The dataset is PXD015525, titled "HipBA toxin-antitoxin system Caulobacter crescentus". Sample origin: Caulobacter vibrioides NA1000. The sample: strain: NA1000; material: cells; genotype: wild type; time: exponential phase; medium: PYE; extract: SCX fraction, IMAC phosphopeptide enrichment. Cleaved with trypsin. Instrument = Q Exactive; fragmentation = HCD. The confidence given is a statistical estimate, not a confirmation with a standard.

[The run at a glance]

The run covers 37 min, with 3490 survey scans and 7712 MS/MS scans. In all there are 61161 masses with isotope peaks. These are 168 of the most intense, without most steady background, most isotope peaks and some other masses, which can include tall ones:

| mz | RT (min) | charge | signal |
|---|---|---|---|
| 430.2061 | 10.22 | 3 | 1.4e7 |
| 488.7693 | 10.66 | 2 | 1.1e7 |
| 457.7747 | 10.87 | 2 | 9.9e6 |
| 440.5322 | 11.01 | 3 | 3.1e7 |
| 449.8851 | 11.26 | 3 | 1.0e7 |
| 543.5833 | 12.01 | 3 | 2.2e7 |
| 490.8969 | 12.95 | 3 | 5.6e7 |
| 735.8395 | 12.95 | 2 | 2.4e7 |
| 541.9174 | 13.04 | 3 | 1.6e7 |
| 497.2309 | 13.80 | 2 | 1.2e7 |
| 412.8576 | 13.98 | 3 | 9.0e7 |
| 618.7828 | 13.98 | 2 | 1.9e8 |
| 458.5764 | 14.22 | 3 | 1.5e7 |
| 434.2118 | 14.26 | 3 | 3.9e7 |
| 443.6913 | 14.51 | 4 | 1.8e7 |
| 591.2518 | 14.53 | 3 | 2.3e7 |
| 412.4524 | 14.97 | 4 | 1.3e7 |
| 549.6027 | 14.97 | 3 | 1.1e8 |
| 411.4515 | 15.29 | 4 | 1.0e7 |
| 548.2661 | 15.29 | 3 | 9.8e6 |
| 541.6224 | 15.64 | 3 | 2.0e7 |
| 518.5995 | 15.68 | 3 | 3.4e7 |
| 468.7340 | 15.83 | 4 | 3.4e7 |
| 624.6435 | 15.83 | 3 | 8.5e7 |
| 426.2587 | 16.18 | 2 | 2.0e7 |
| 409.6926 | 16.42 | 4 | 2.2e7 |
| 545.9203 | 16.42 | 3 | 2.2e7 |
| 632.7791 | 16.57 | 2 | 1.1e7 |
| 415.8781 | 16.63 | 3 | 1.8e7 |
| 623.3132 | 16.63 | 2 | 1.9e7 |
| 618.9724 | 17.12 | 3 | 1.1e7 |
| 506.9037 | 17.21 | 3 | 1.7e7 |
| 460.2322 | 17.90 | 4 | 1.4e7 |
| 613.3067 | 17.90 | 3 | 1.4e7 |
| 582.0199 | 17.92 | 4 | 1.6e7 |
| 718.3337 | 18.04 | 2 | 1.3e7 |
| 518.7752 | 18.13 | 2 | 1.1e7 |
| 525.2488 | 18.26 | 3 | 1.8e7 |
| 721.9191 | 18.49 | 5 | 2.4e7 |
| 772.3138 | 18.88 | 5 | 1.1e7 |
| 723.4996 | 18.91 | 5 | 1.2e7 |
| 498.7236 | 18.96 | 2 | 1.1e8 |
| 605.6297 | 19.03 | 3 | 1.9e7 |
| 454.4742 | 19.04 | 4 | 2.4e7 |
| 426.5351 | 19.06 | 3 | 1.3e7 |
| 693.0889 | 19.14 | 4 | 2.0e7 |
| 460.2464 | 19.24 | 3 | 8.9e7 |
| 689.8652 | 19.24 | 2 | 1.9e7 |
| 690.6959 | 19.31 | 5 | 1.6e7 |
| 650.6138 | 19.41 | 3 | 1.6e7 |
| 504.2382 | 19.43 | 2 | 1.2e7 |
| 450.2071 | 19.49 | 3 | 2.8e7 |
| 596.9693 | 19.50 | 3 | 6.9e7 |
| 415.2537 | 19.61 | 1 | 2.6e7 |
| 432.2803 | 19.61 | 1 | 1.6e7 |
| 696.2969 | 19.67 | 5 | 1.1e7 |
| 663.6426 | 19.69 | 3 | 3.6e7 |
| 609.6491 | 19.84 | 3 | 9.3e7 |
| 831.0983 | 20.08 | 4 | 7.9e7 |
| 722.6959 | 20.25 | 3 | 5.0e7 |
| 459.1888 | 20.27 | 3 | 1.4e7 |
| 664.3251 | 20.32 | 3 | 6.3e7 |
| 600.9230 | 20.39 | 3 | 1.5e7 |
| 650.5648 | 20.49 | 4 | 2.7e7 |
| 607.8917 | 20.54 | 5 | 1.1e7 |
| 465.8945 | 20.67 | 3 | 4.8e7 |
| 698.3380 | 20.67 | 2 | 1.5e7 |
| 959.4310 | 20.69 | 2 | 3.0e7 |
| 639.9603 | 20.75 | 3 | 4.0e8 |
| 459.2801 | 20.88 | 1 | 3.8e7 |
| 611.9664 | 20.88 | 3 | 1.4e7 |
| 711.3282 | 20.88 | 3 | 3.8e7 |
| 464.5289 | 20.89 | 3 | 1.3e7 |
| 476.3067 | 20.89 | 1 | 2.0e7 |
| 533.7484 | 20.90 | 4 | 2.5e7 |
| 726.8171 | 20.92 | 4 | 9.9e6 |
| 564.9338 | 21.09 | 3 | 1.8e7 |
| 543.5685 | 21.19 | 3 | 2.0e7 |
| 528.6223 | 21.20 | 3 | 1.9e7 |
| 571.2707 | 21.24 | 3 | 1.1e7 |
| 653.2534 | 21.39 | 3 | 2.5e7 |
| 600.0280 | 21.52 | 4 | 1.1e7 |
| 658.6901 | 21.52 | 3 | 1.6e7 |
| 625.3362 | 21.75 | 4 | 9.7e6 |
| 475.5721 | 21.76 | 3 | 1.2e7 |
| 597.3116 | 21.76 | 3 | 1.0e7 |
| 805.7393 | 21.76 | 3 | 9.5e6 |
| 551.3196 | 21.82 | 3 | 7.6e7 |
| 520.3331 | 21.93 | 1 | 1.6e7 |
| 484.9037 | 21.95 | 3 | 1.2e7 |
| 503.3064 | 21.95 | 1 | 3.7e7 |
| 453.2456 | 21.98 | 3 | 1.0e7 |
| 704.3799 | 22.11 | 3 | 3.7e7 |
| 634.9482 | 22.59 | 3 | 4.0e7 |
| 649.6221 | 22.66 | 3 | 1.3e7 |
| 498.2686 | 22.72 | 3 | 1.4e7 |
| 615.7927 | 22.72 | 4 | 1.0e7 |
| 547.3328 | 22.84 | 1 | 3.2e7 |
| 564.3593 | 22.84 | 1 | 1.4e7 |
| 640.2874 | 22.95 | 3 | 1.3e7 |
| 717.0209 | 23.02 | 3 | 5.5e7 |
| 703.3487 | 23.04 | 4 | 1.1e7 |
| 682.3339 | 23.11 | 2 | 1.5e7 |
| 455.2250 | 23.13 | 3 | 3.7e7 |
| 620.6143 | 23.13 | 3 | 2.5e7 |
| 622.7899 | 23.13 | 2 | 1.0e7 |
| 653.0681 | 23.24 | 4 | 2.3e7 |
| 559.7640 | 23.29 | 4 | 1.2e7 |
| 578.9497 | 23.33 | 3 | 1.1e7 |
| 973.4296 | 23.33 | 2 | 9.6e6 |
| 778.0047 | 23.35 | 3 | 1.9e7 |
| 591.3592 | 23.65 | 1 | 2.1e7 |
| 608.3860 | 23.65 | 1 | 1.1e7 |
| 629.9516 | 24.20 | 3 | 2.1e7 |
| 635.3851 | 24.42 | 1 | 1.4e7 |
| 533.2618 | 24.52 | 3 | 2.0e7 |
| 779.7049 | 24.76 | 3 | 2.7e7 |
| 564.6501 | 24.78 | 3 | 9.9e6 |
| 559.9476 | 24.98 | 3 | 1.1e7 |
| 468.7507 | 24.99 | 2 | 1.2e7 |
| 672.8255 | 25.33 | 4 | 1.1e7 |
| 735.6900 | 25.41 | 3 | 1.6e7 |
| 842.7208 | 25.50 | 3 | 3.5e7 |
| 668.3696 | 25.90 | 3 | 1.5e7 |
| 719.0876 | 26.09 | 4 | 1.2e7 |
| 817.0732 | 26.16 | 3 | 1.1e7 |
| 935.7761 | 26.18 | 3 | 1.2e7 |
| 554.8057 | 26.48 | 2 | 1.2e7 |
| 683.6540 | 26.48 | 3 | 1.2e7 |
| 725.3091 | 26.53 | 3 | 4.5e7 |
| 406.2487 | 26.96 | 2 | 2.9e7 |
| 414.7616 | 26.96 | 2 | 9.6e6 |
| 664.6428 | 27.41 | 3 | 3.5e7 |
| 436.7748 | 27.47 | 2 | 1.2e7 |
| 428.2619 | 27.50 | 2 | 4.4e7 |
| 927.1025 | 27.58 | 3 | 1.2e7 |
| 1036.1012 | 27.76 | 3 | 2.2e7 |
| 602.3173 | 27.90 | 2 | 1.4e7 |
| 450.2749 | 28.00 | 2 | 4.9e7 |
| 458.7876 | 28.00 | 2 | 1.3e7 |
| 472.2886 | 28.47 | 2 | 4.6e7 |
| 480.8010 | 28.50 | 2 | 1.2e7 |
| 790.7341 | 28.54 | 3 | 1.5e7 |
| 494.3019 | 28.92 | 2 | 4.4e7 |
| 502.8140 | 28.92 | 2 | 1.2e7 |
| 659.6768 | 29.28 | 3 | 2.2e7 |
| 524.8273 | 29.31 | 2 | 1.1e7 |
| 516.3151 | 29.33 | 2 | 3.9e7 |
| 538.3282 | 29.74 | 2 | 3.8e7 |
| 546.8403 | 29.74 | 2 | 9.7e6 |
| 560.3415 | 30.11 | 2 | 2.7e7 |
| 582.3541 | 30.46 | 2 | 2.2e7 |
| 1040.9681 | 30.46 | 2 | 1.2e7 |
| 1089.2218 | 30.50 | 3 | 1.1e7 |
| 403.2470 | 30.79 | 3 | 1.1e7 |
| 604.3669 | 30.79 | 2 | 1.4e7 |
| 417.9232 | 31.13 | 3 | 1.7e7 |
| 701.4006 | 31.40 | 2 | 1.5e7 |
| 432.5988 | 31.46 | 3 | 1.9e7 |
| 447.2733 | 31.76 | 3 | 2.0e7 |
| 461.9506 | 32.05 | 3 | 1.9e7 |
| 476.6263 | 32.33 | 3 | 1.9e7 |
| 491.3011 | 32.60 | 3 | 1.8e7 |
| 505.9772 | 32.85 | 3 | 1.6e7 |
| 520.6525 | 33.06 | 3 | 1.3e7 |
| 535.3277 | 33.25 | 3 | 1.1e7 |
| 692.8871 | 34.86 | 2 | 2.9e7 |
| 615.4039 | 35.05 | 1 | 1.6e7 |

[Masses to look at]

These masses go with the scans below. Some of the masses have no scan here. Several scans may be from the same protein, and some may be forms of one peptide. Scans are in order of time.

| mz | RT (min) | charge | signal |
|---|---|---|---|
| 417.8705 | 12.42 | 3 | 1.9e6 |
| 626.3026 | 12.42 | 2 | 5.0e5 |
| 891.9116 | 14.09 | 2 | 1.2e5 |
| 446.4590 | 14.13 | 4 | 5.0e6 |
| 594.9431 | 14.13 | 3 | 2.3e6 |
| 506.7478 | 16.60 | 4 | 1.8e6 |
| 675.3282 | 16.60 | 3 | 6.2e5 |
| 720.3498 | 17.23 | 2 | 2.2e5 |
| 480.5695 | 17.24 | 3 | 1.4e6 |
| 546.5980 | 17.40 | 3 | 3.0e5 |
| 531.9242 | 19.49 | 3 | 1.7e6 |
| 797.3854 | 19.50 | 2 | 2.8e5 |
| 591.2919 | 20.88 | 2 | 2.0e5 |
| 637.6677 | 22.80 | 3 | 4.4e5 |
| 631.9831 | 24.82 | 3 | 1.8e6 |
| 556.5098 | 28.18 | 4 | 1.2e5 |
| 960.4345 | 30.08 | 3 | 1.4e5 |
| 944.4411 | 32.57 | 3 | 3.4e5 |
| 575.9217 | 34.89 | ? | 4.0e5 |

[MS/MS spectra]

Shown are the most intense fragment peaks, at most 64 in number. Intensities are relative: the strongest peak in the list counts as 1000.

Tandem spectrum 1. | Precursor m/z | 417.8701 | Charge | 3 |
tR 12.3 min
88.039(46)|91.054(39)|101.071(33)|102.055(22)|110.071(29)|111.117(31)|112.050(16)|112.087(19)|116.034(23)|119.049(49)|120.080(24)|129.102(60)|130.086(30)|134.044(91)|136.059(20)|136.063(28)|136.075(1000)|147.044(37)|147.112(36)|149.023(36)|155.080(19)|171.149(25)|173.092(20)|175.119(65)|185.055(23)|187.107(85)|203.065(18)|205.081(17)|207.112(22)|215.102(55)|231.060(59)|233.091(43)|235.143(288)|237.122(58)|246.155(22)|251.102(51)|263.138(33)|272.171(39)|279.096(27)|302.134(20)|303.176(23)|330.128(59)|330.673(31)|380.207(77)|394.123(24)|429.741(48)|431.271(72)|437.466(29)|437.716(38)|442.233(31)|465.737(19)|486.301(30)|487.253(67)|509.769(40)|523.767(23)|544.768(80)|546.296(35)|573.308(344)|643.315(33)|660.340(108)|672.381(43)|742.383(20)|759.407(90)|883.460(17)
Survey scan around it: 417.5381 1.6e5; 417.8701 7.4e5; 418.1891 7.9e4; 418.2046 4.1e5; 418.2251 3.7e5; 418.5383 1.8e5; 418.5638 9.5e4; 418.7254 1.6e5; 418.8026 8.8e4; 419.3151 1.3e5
Top hit: YDDVVNDQRK 0.99
Source protein: Protein translocase subunit SecA (secA, B8H392)
Fragment matches:
88.04 → D immonium
101.07 → Q immonium
112.09 → R-NH3 immonium
129.10 → y1-H2O
130.09 → y1-NH3
136.08 → Y immonium
147.11 → y1
187.11 → int DV-CO
203.07 → int DD-CO
215.10 → int DV
231.06 → int DD
251.10 → a2
279.10 → b2
330.13 → int DDV
330.67 → y5^2
380.21 → y6^2
394.12 → b3
429.74 → y7^2
431.27 → y3
487.25 → y8^2
544.77 → y9^2
546.30 → y4
643.32 → y5-NH3
660.34 → y5
742.38 → y6-NH3
759.41 → y6

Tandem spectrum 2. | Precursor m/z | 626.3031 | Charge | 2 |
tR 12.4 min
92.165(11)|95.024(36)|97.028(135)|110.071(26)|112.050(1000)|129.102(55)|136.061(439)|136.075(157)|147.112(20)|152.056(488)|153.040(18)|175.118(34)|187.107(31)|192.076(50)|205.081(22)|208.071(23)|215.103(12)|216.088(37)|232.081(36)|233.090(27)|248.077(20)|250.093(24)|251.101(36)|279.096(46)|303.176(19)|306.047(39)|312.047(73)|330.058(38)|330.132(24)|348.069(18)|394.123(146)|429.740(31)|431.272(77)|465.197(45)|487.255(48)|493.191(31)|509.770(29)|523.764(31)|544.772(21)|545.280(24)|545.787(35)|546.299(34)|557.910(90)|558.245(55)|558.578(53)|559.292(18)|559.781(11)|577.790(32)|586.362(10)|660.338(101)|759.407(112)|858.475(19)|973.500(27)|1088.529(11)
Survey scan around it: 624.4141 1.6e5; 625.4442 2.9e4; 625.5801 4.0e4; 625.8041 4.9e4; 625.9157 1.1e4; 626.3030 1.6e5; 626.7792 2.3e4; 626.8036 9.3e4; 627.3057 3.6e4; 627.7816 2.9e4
The same neutral mass as scan 1, in a different charge state and at about the same time. Recurring here: scan 1's y1, y3, y4, y5, y6, y7^2, y8^2 and y9^2.
Top hit: YDDVVNDQRK 0.99
Source protein: Protein translocase subunit SecA (secA, B8H392)
Fragment matches:
129.10 → y1-H2O
136.08 → Y immonium
147.11 → y1
251.10 → a2
279.10 → b2
394.12 → b3
429.74 → y7^2
431.27 → y3
465.20 → a4
487.26 → y8^2
493.19 → b4
544.77 → y9^2
546.30 → y4
660.34 → y5
759.41 → y6
858.48 → y7
973.50 → y8
1088.53 → y9

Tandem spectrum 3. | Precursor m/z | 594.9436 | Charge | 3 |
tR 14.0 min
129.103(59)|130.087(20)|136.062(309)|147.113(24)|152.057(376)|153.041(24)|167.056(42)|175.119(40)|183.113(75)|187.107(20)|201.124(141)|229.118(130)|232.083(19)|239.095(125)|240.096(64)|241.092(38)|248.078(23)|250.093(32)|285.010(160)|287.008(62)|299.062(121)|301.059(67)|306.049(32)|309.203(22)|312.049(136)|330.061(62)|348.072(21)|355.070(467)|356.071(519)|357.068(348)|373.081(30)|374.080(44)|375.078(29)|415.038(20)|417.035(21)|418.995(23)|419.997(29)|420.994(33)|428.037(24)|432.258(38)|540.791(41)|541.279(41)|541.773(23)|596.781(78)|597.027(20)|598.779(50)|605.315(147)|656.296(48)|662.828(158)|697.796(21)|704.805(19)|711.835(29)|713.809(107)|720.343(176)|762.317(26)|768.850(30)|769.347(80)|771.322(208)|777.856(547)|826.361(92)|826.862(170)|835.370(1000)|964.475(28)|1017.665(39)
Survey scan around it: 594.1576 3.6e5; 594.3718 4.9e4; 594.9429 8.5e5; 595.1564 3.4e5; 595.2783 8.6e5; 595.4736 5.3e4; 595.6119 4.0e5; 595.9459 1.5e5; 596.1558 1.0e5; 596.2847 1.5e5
Top hit: IDDDDEVYRTEREK 0.99
Source protein: Protein translocase subunit SecA (secA, B8H392)
Fragment matches:
129.10 → y1-H2O
130.09 → y1-NH3
147.11 → y1
201.12 → a2
229.12 → b2
432.26 → y3
540.79 → y8^2
605.32 → y9^2
662.83 → y10^2
711.84 → y11-NH3^2
720.34 → y11^2
768.85 → y12-H2O^2
769.35 → y12-NH3^2
777.86 → y12^2
826.36 → y13-H2O^2
826.86 → y13-NH3^2
835.37 → y13^2

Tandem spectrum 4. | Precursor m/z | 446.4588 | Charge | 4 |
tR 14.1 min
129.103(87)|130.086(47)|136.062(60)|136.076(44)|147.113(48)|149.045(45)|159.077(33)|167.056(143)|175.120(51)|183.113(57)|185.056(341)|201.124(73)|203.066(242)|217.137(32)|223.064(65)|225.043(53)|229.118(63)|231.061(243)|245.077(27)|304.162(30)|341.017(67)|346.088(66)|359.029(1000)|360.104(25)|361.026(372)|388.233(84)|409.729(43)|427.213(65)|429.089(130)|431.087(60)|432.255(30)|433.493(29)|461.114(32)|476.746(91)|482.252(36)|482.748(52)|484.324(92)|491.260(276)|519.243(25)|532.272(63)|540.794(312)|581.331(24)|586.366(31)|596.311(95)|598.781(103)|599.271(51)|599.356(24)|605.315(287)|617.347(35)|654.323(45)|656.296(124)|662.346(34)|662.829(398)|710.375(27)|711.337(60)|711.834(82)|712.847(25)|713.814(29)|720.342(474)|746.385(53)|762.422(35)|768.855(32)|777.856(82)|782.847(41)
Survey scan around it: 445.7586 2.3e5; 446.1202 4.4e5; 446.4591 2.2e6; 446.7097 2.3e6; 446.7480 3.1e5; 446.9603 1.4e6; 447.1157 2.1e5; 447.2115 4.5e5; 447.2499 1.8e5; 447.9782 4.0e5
Same neutral mass as scan 3, at another charge and at about the same time. Recurring here: that scan's b2, y1, y3, y8^2, y9^2, y10^2, y11^2 and y12^2.
Top hit: IDDDDEVYRTEREK 0.99
Source protein: Protein translocase subunit SecA (secA, B8H392)
Fragment matches:
129.10 → y1-H2O
130.09 → y1-NH3
136.08 → Y immonium
147.11 → y1
201.12 → a2
229.12 → b2
346.09 → int DDD
360.10 → int DDE
409.73 → y6^2
432.26 → y3
461.11 → int DDDD
482.25 → y7-H2O^2
482.75 → y7-NH3^2
491.26 → y7^2
540.79 → y8^2
596.31 → y9-H2O^2
605.32 → y9^2
662.35 → y5
662.83 → y10^2
711.34 → y11-H2O^2
711.83 → y11-NH3^2
720.34 → y11^2
768.86 → y12-H2O^2
777.86 → y12^2

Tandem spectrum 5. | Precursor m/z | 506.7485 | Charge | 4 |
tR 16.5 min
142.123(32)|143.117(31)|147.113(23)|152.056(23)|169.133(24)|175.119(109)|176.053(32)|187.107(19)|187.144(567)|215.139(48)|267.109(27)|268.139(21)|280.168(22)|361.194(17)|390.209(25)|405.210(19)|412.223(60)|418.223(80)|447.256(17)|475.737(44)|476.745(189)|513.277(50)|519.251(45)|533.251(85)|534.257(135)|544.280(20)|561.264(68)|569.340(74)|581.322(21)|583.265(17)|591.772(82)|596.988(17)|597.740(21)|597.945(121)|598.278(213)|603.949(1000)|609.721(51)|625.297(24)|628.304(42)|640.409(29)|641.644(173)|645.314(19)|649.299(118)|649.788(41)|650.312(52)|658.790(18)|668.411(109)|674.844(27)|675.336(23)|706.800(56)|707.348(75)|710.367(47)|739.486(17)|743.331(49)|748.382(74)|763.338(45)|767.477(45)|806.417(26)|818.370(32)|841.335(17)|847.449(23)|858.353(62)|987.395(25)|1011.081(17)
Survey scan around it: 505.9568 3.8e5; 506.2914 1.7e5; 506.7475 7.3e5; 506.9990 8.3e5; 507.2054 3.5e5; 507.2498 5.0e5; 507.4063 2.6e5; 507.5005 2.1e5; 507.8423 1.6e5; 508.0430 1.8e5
Top hit: TIQRIDDDDEVYRTER 0.99
Source protein: Protein translocase subunit SecA (secA, B8H392)
Fragment matches:
175.12 → y1
187.14 → a2
215.14 → b2
405.21 → y3
412.22 → y6^2
476.75 → y7^2
513.28 → int QRID
534.26 → y8^2
544.28 → y4-NH3
561.26 → y13^3
583.27 → y9-NH3^2
591.77 → y9^2
603.95 → y14^3
641.64 → y15^3
706.80 → y11^2
707.35 → y5-NH3
763.34 → y12^2
806.42 → y6-NH3

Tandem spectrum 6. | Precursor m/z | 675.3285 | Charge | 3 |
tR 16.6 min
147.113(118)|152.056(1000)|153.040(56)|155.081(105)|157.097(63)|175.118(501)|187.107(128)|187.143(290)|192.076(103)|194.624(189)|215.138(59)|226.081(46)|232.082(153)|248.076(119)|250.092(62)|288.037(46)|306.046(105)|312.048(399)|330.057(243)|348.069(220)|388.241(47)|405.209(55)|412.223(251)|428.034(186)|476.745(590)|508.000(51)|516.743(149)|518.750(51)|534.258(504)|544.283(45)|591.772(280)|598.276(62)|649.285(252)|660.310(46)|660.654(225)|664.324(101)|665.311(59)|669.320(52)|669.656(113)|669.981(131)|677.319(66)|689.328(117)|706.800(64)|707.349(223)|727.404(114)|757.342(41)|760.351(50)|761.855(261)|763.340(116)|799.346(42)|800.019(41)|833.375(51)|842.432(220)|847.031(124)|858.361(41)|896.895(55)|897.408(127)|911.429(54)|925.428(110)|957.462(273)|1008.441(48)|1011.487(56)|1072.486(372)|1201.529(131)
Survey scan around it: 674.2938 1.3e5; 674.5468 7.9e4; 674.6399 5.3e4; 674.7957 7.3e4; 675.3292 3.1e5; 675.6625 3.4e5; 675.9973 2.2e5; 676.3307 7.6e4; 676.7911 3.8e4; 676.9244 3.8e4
Same neutral mass as scan 5, in a different charge state and at about the same time. Recurring here: scan 5's y1, y3, y6^2, y7^2, y8^2, y9^2, y11^2 and y12^2.
Top hit: TIQRIDDDDEVYRTER 0.99
Source protein: Protein translocase subunit SecA (secA, B8H392)
Fragment matches:
175.12 → y1
187.14 → a2
215.14 → b2
405.21 → y3
412.22 → y6^2
476.75 → y7^2
534.26 → y8^2
544.28 → y4-NH3
591.77 → y9^2
649.29 → y10^2
669.32 → precursor-H2O^3
669.66 → precursor-NH3^3
706.80 → y11^2
707.35 → y5-NH3
727.40 → b6
763.34 → y12^2
842.43 → b7
925.43 → b15^2
957.46 → b8
1072.49 → b9
1201.53 → b10

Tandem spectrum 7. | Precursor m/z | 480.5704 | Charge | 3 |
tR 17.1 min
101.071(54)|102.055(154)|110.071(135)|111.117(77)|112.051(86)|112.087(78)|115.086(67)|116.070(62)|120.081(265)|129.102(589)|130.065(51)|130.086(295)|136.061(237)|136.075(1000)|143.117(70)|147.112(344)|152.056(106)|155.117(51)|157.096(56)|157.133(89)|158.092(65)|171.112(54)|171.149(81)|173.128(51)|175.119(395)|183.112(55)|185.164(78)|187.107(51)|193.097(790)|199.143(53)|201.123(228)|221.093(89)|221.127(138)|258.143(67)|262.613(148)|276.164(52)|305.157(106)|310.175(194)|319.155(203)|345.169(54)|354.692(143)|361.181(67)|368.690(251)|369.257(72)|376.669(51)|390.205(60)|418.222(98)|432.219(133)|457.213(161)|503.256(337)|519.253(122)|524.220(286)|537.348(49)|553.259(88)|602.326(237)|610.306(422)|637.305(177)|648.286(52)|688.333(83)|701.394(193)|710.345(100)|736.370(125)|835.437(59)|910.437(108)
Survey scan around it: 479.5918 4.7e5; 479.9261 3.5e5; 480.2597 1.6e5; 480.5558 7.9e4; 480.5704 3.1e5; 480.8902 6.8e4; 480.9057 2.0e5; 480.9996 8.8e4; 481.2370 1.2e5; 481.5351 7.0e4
Top hit: GYGQRDPLNEYK 0.90
Source protein: Protein translocase subunit SecA (secA, B8H392)
Fragment matches:
101.07 → Q immonium
102.06 → E immonium
112.09 → R-NH3 immonium
129.10 → y1-H2O
130.09 → y1-NH3
136.08 → Y immonium
147.11 → y1
193.10 → a2
221.09 → b2
310.18 → y2
457.21 → int GQRD
553.26 → y4
610.31 → y10^2
Apparently also in the isolation window: DDRHLVVVAAADR (3+, m/z 479.59): y1 175.12, y3 361.18, y4 432.22, y5 503.26, b4 524.22, y6 602.33, b5 637.31, y7 701.39, b6 736.37, b7 835.44

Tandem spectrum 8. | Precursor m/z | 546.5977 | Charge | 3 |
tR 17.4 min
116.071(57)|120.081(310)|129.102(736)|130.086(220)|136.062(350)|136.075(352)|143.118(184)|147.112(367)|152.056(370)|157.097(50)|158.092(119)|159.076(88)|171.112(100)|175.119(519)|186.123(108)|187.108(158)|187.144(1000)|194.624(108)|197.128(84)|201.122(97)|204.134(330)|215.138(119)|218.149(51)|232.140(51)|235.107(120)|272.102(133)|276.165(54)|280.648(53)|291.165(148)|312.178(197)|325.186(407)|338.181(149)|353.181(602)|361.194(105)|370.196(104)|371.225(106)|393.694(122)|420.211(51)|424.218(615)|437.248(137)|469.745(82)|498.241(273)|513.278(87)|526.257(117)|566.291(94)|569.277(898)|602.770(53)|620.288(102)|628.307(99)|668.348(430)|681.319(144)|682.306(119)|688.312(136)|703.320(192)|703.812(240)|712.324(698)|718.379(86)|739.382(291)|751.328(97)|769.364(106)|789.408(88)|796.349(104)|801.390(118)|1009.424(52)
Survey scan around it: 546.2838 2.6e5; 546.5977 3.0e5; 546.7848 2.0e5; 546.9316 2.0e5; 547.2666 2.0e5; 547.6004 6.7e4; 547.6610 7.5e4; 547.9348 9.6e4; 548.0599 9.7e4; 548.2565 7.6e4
Top hit: TIQRIDDDDEVYR 0.99
Source protein: Protein translocase subunit SecA (secA, B8H392)
Fragment matches:
136.08 → Y immonium
158.09 → y1-NH3
175.12 → y1
187.14 → a2
197.13 → b2-H2O
215.14 → b2
325.19 → b3-H2O
338.18 → y2
437.25 → y3
513.28 → int QRID
566.29 → y4
681.32 → y5
703.32 → y11-H2O^2
703.81 → y11-NH3^2
712.32 → y11^2
796.35 → y6

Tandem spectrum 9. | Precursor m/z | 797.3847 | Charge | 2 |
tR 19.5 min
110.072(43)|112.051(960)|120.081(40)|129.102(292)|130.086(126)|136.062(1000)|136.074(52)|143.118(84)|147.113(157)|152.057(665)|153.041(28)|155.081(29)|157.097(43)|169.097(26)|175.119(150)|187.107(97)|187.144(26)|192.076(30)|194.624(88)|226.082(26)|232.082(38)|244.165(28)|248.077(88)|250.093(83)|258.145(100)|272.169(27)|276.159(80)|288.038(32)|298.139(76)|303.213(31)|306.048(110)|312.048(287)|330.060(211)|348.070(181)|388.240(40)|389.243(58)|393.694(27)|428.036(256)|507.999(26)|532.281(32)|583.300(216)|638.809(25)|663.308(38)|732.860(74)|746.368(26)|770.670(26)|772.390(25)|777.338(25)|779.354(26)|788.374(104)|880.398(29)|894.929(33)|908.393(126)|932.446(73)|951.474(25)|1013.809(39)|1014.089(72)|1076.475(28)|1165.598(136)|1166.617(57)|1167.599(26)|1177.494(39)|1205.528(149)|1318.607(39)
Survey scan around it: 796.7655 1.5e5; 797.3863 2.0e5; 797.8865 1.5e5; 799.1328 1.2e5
Top hit: EYRVDNMPAEIEK 0.99
Source protein: Glutamyl-tRNA(Gln) amidotransferase subunit A (gatA, B8GZJ5)
Fragment matches:
129.10 → y1-H2O
130.09 → y1-NH3
136.07 → Y immonium
147.11 → y1
258.15 → y2-H2O
276.16 → y2
389.24 → y3
663.31 → b5
732.86 → y12^2
788.37 → precursor-H2O^2
880.40 → a7
908.39 → b7
1076.48 → b9
1205.53 → b10
1318.61 → b11

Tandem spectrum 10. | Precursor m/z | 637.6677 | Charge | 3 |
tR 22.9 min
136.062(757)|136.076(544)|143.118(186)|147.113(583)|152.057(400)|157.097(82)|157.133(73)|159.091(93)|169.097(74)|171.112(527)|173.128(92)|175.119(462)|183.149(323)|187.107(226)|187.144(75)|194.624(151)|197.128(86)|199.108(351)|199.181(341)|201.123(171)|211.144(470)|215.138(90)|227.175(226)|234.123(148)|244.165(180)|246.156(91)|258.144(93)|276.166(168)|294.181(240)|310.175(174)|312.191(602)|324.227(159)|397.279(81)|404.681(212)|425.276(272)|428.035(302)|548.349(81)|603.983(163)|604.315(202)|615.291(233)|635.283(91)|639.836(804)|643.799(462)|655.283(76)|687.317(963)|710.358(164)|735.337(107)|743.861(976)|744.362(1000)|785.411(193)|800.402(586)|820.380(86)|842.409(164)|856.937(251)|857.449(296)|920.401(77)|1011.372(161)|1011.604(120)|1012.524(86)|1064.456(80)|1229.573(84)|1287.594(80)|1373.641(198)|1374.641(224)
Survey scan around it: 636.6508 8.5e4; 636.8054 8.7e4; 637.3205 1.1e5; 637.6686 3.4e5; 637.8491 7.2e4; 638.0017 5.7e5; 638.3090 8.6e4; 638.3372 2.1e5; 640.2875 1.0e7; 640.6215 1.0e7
Top hit: TPLIISGPTEDRSSFYK 0.99
Source protein: Protein translocase subunit SecA (secA, B8H392)
Fragment matches:
136.08 → Y immonium
147.11 → y1
171.11 → a2
173.13 → int IS-CO
183.15 → int PL-CO
199.11 → b2
199.18 → int LI-CO
201.12 → int IS
211.14 → int PL
227.18 → int LI
258.14 → int ISG
294.18 → b3-H2O
310.18 → y2
312.19 → b3
324.23 → int PLI
397.28 → a4
425.28 → b4
603.98 → y16^3
604.32 → y16^3 iso1
615.29 → y10^2
635.28 → y11-NH3^2
643.80 → y11^2
687.32 → y12^2
743.86 → y13^2
744.36 → y13^2 iso1
800.40 → y14^2
856.94 → y15^2
1229.57 → y10
1373.64 → y12
1374.64 → y12 iso1

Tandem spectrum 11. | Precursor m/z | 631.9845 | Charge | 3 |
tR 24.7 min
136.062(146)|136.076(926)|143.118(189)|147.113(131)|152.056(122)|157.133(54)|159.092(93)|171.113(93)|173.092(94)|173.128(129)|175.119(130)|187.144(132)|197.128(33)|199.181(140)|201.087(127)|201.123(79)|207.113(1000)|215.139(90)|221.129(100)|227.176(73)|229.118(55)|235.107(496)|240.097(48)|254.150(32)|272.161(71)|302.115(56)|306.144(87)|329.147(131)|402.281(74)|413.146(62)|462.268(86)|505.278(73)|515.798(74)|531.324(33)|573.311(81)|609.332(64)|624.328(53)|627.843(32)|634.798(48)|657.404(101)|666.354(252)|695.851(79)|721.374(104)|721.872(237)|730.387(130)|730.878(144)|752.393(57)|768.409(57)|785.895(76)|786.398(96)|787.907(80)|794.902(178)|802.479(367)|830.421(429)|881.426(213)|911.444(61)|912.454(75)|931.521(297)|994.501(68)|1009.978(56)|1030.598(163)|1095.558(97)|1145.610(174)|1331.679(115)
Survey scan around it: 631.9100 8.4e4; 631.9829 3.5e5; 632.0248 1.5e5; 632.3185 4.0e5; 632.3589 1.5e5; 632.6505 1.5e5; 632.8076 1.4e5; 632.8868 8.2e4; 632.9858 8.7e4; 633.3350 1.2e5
Top hit: AYAEQWDVEGLTERVK 0.99
Source protein: Protein translocase subunit SecA (secA, B8H392)
Fragment matches:
136.08 → Y immonium
143.12 → int GL-CO
147.11 → y1
159.09 → W immonium
171.11 → int GL
173.09 → int AE-CO
187.14 → int LT-CO
197.13 → int LT-H2O
201.09 → int AE
201.12 → int VE-CO
207.11 → a2
215.14 → int LT
229.12 → int VE
235.11 → b2
254.15 → int GLT-H2O
272.16 → int GLT
302.12 → int WD
306.14 → b3
329.15 → int AEQ
402.28 → y3
515.80 → y9^2
531.32 → y4
573.31 → y10^2
666.35 → y11^2
721.37 → y12-H2O^2
721.87 → y12-NH3^2
730.39 → y12^2
785.90 → y13-H2O^2
786.40 → y13-H2O^2 iso1
794.90 → y13^2
802.48 → y7
830.42 → y14^2
931.52 → y8
1030.60 → y9
1145.61 → y10

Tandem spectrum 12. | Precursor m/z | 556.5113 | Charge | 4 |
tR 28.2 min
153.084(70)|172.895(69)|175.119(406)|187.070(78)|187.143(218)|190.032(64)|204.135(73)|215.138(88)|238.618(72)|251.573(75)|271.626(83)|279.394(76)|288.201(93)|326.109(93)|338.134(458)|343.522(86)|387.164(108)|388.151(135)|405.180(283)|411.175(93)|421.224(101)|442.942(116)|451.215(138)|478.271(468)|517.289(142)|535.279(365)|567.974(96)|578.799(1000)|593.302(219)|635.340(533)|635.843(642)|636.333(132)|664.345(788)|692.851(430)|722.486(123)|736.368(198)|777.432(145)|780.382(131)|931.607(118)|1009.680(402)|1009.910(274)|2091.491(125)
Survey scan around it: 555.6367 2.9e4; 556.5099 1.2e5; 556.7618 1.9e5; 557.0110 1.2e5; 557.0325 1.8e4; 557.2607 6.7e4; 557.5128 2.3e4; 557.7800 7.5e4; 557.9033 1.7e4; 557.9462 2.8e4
Top hit: QEFMESSDLSDIIHEMRR 0.90
Source protein: Protein translocase subunit SecA (secA, B8H392)
Fragment matches:
175.12 → y1
387.16 → b3-H2O
388.15 → b3-NH3
405.18 → b3
421.22 → y6^2
535.28 → y8^2
578.80 → y9^2
635.34 → y10^2
635.84 → y10^2 iso1
692.85 → y11^2
736.37 → y12^2

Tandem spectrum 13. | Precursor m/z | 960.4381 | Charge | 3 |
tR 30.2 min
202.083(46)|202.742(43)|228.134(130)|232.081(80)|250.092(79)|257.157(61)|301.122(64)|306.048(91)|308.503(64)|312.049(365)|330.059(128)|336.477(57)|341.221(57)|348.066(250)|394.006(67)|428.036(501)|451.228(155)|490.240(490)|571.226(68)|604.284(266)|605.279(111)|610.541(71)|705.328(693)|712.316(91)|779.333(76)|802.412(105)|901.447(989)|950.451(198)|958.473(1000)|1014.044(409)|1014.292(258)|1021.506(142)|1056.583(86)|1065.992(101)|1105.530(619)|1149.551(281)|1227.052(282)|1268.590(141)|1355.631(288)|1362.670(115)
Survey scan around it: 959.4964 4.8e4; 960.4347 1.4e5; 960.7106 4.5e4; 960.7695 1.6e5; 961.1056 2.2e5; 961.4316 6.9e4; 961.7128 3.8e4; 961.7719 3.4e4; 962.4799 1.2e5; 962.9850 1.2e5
Top hit: LNLDQFAM[Oxidation]GSSNETSYFGPVTNPW[Dioxidation]R 0.40; or anything else 0.60
Source protein: Glutamyl-tRNA(Gln) amidotransferase subunit A (gatA, B8GZJ5), if the peptide is right
Fragment matches:
202.08 → int SN
228.13 → b2
341.22 → b3
451.23 → y7^2
490.24 → y3
604.28 → y4
705.33 → y5
802.41 → b7
901.45 → y7
958.47 → y8
1105.53 → y9
1268.59 → y10
1355.63 → y11

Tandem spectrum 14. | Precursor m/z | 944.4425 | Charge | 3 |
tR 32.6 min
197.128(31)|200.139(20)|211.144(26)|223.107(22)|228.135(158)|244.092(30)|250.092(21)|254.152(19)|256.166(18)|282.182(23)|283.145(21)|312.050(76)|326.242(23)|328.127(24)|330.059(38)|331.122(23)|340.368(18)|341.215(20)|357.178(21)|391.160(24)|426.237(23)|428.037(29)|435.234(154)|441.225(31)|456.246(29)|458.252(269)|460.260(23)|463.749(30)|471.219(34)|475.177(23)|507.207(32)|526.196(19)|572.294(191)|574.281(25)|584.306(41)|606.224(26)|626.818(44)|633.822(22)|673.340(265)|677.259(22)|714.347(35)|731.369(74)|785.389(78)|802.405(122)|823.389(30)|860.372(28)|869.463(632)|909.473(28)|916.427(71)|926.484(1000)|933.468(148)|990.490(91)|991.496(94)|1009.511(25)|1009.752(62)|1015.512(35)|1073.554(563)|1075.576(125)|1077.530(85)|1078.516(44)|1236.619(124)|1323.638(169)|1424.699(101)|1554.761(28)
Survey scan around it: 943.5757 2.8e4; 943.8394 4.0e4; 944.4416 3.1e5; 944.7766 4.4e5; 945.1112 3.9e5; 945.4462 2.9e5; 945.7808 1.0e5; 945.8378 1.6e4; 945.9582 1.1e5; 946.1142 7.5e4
Top hit: LNLDQFAMGSSNETSYFGPVTNPWR 0.99
Source protein: Glutamyl-tRNA(Gln) amidotransferase subunit A (gatA, B8GZJ5)
Fragment matches:
197.13 → int PV
200.14 → a2
228.14 → b2
244.09 → int DQ
254.15 → int GPV
331.12 → int SNE
341.22 → b3
357.18 → int LDQ
391.16 → int DQF
426.24 → y7-H2O^2
435.23 → y7^2
441.23 → y3-NH3
456.25 → b4
458.25 → y3
463.75 → y8^2
471.22 → int NLDQ
572.29 → y4
584.31 → b5
673.34 → y5
714.35 → b6-NH3
731.37 → b6
785.39 → b7-NH3
802.41 → b7
869.46 → y7
909.47 → y8-NH3
916.43 → b8-NH3
926.48 → y8
1073.55 → y9
1236.62 → y10
1323.64 → y11
1424.70 → y12

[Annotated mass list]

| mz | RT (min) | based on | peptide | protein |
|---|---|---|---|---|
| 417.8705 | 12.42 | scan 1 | YDDVVNDQRK | secA |
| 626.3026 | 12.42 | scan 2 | YDDVVNDQRK | secA |
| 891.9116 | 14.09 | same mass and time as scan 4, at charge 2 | IDDDDEVYRTEREK | secA |
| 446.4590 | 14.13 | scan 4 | IDDDDEVYRTEREK | secA |
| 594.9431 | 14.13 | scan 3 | IDDDDEVYRTEREK | secA |
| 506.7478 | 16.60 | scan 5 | TIQRIDDDDEVYRTER | secA |
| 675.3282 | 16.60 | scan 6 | TIQRIDDDDEVYRTER | secA |
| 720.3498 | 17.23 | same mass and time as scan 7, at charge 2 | GYGQRDPLNEYK | secA |
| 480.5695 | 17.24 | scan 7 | GYGQRDPLNEYK | secA |
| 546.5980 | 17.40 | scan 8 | TIQRIDDDDEVYR | secA |
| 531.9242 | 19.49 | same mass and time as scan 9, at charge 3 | EYRVDNMPAEIEK | gatA |
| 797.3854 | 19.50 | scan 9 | EYRVDNMPAEIEK | gatA |
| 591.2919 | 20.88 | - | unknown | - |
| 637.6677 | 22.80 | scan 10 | TPLIISGPTEDRSSFYK | secA |
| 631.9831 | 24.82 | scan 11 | AYAEQWDVEGLTERVK | secA |
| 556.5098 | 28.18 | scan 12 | QEFMESSDLSDIIHEMRR | secA |
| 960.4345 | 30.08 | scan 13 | LNLDQFAM[Oxidation]GSSNETSYFGPVTNPW[Dioxidation]R (only a guess) | gatA, if the peptide is right |
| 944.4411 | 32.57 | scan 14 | LNLDQFAMGSSNETSYFGPVTNPWR | gatA |
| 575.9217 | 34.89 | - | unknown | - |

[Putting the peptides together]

- Scans 1, 2, 3, 4, 5, 6, 7, 8, 10, 11 and 12: 8 peptides of Protein translocase subunit SecA (secA, B8H392). These scans cover residues 220-236, 407-424, 660-669, 676-693, 708-723 and 804-815 of its 923 residues.
- Scans 9 and 14: 2 peptides of Glutamyl-tRNA(Gln) amidotransferase subunit A (gatA, B8GZJ5). These scans cover residues 120-144 and 269-281 of its 489 residues. Scan 13 may belong here too.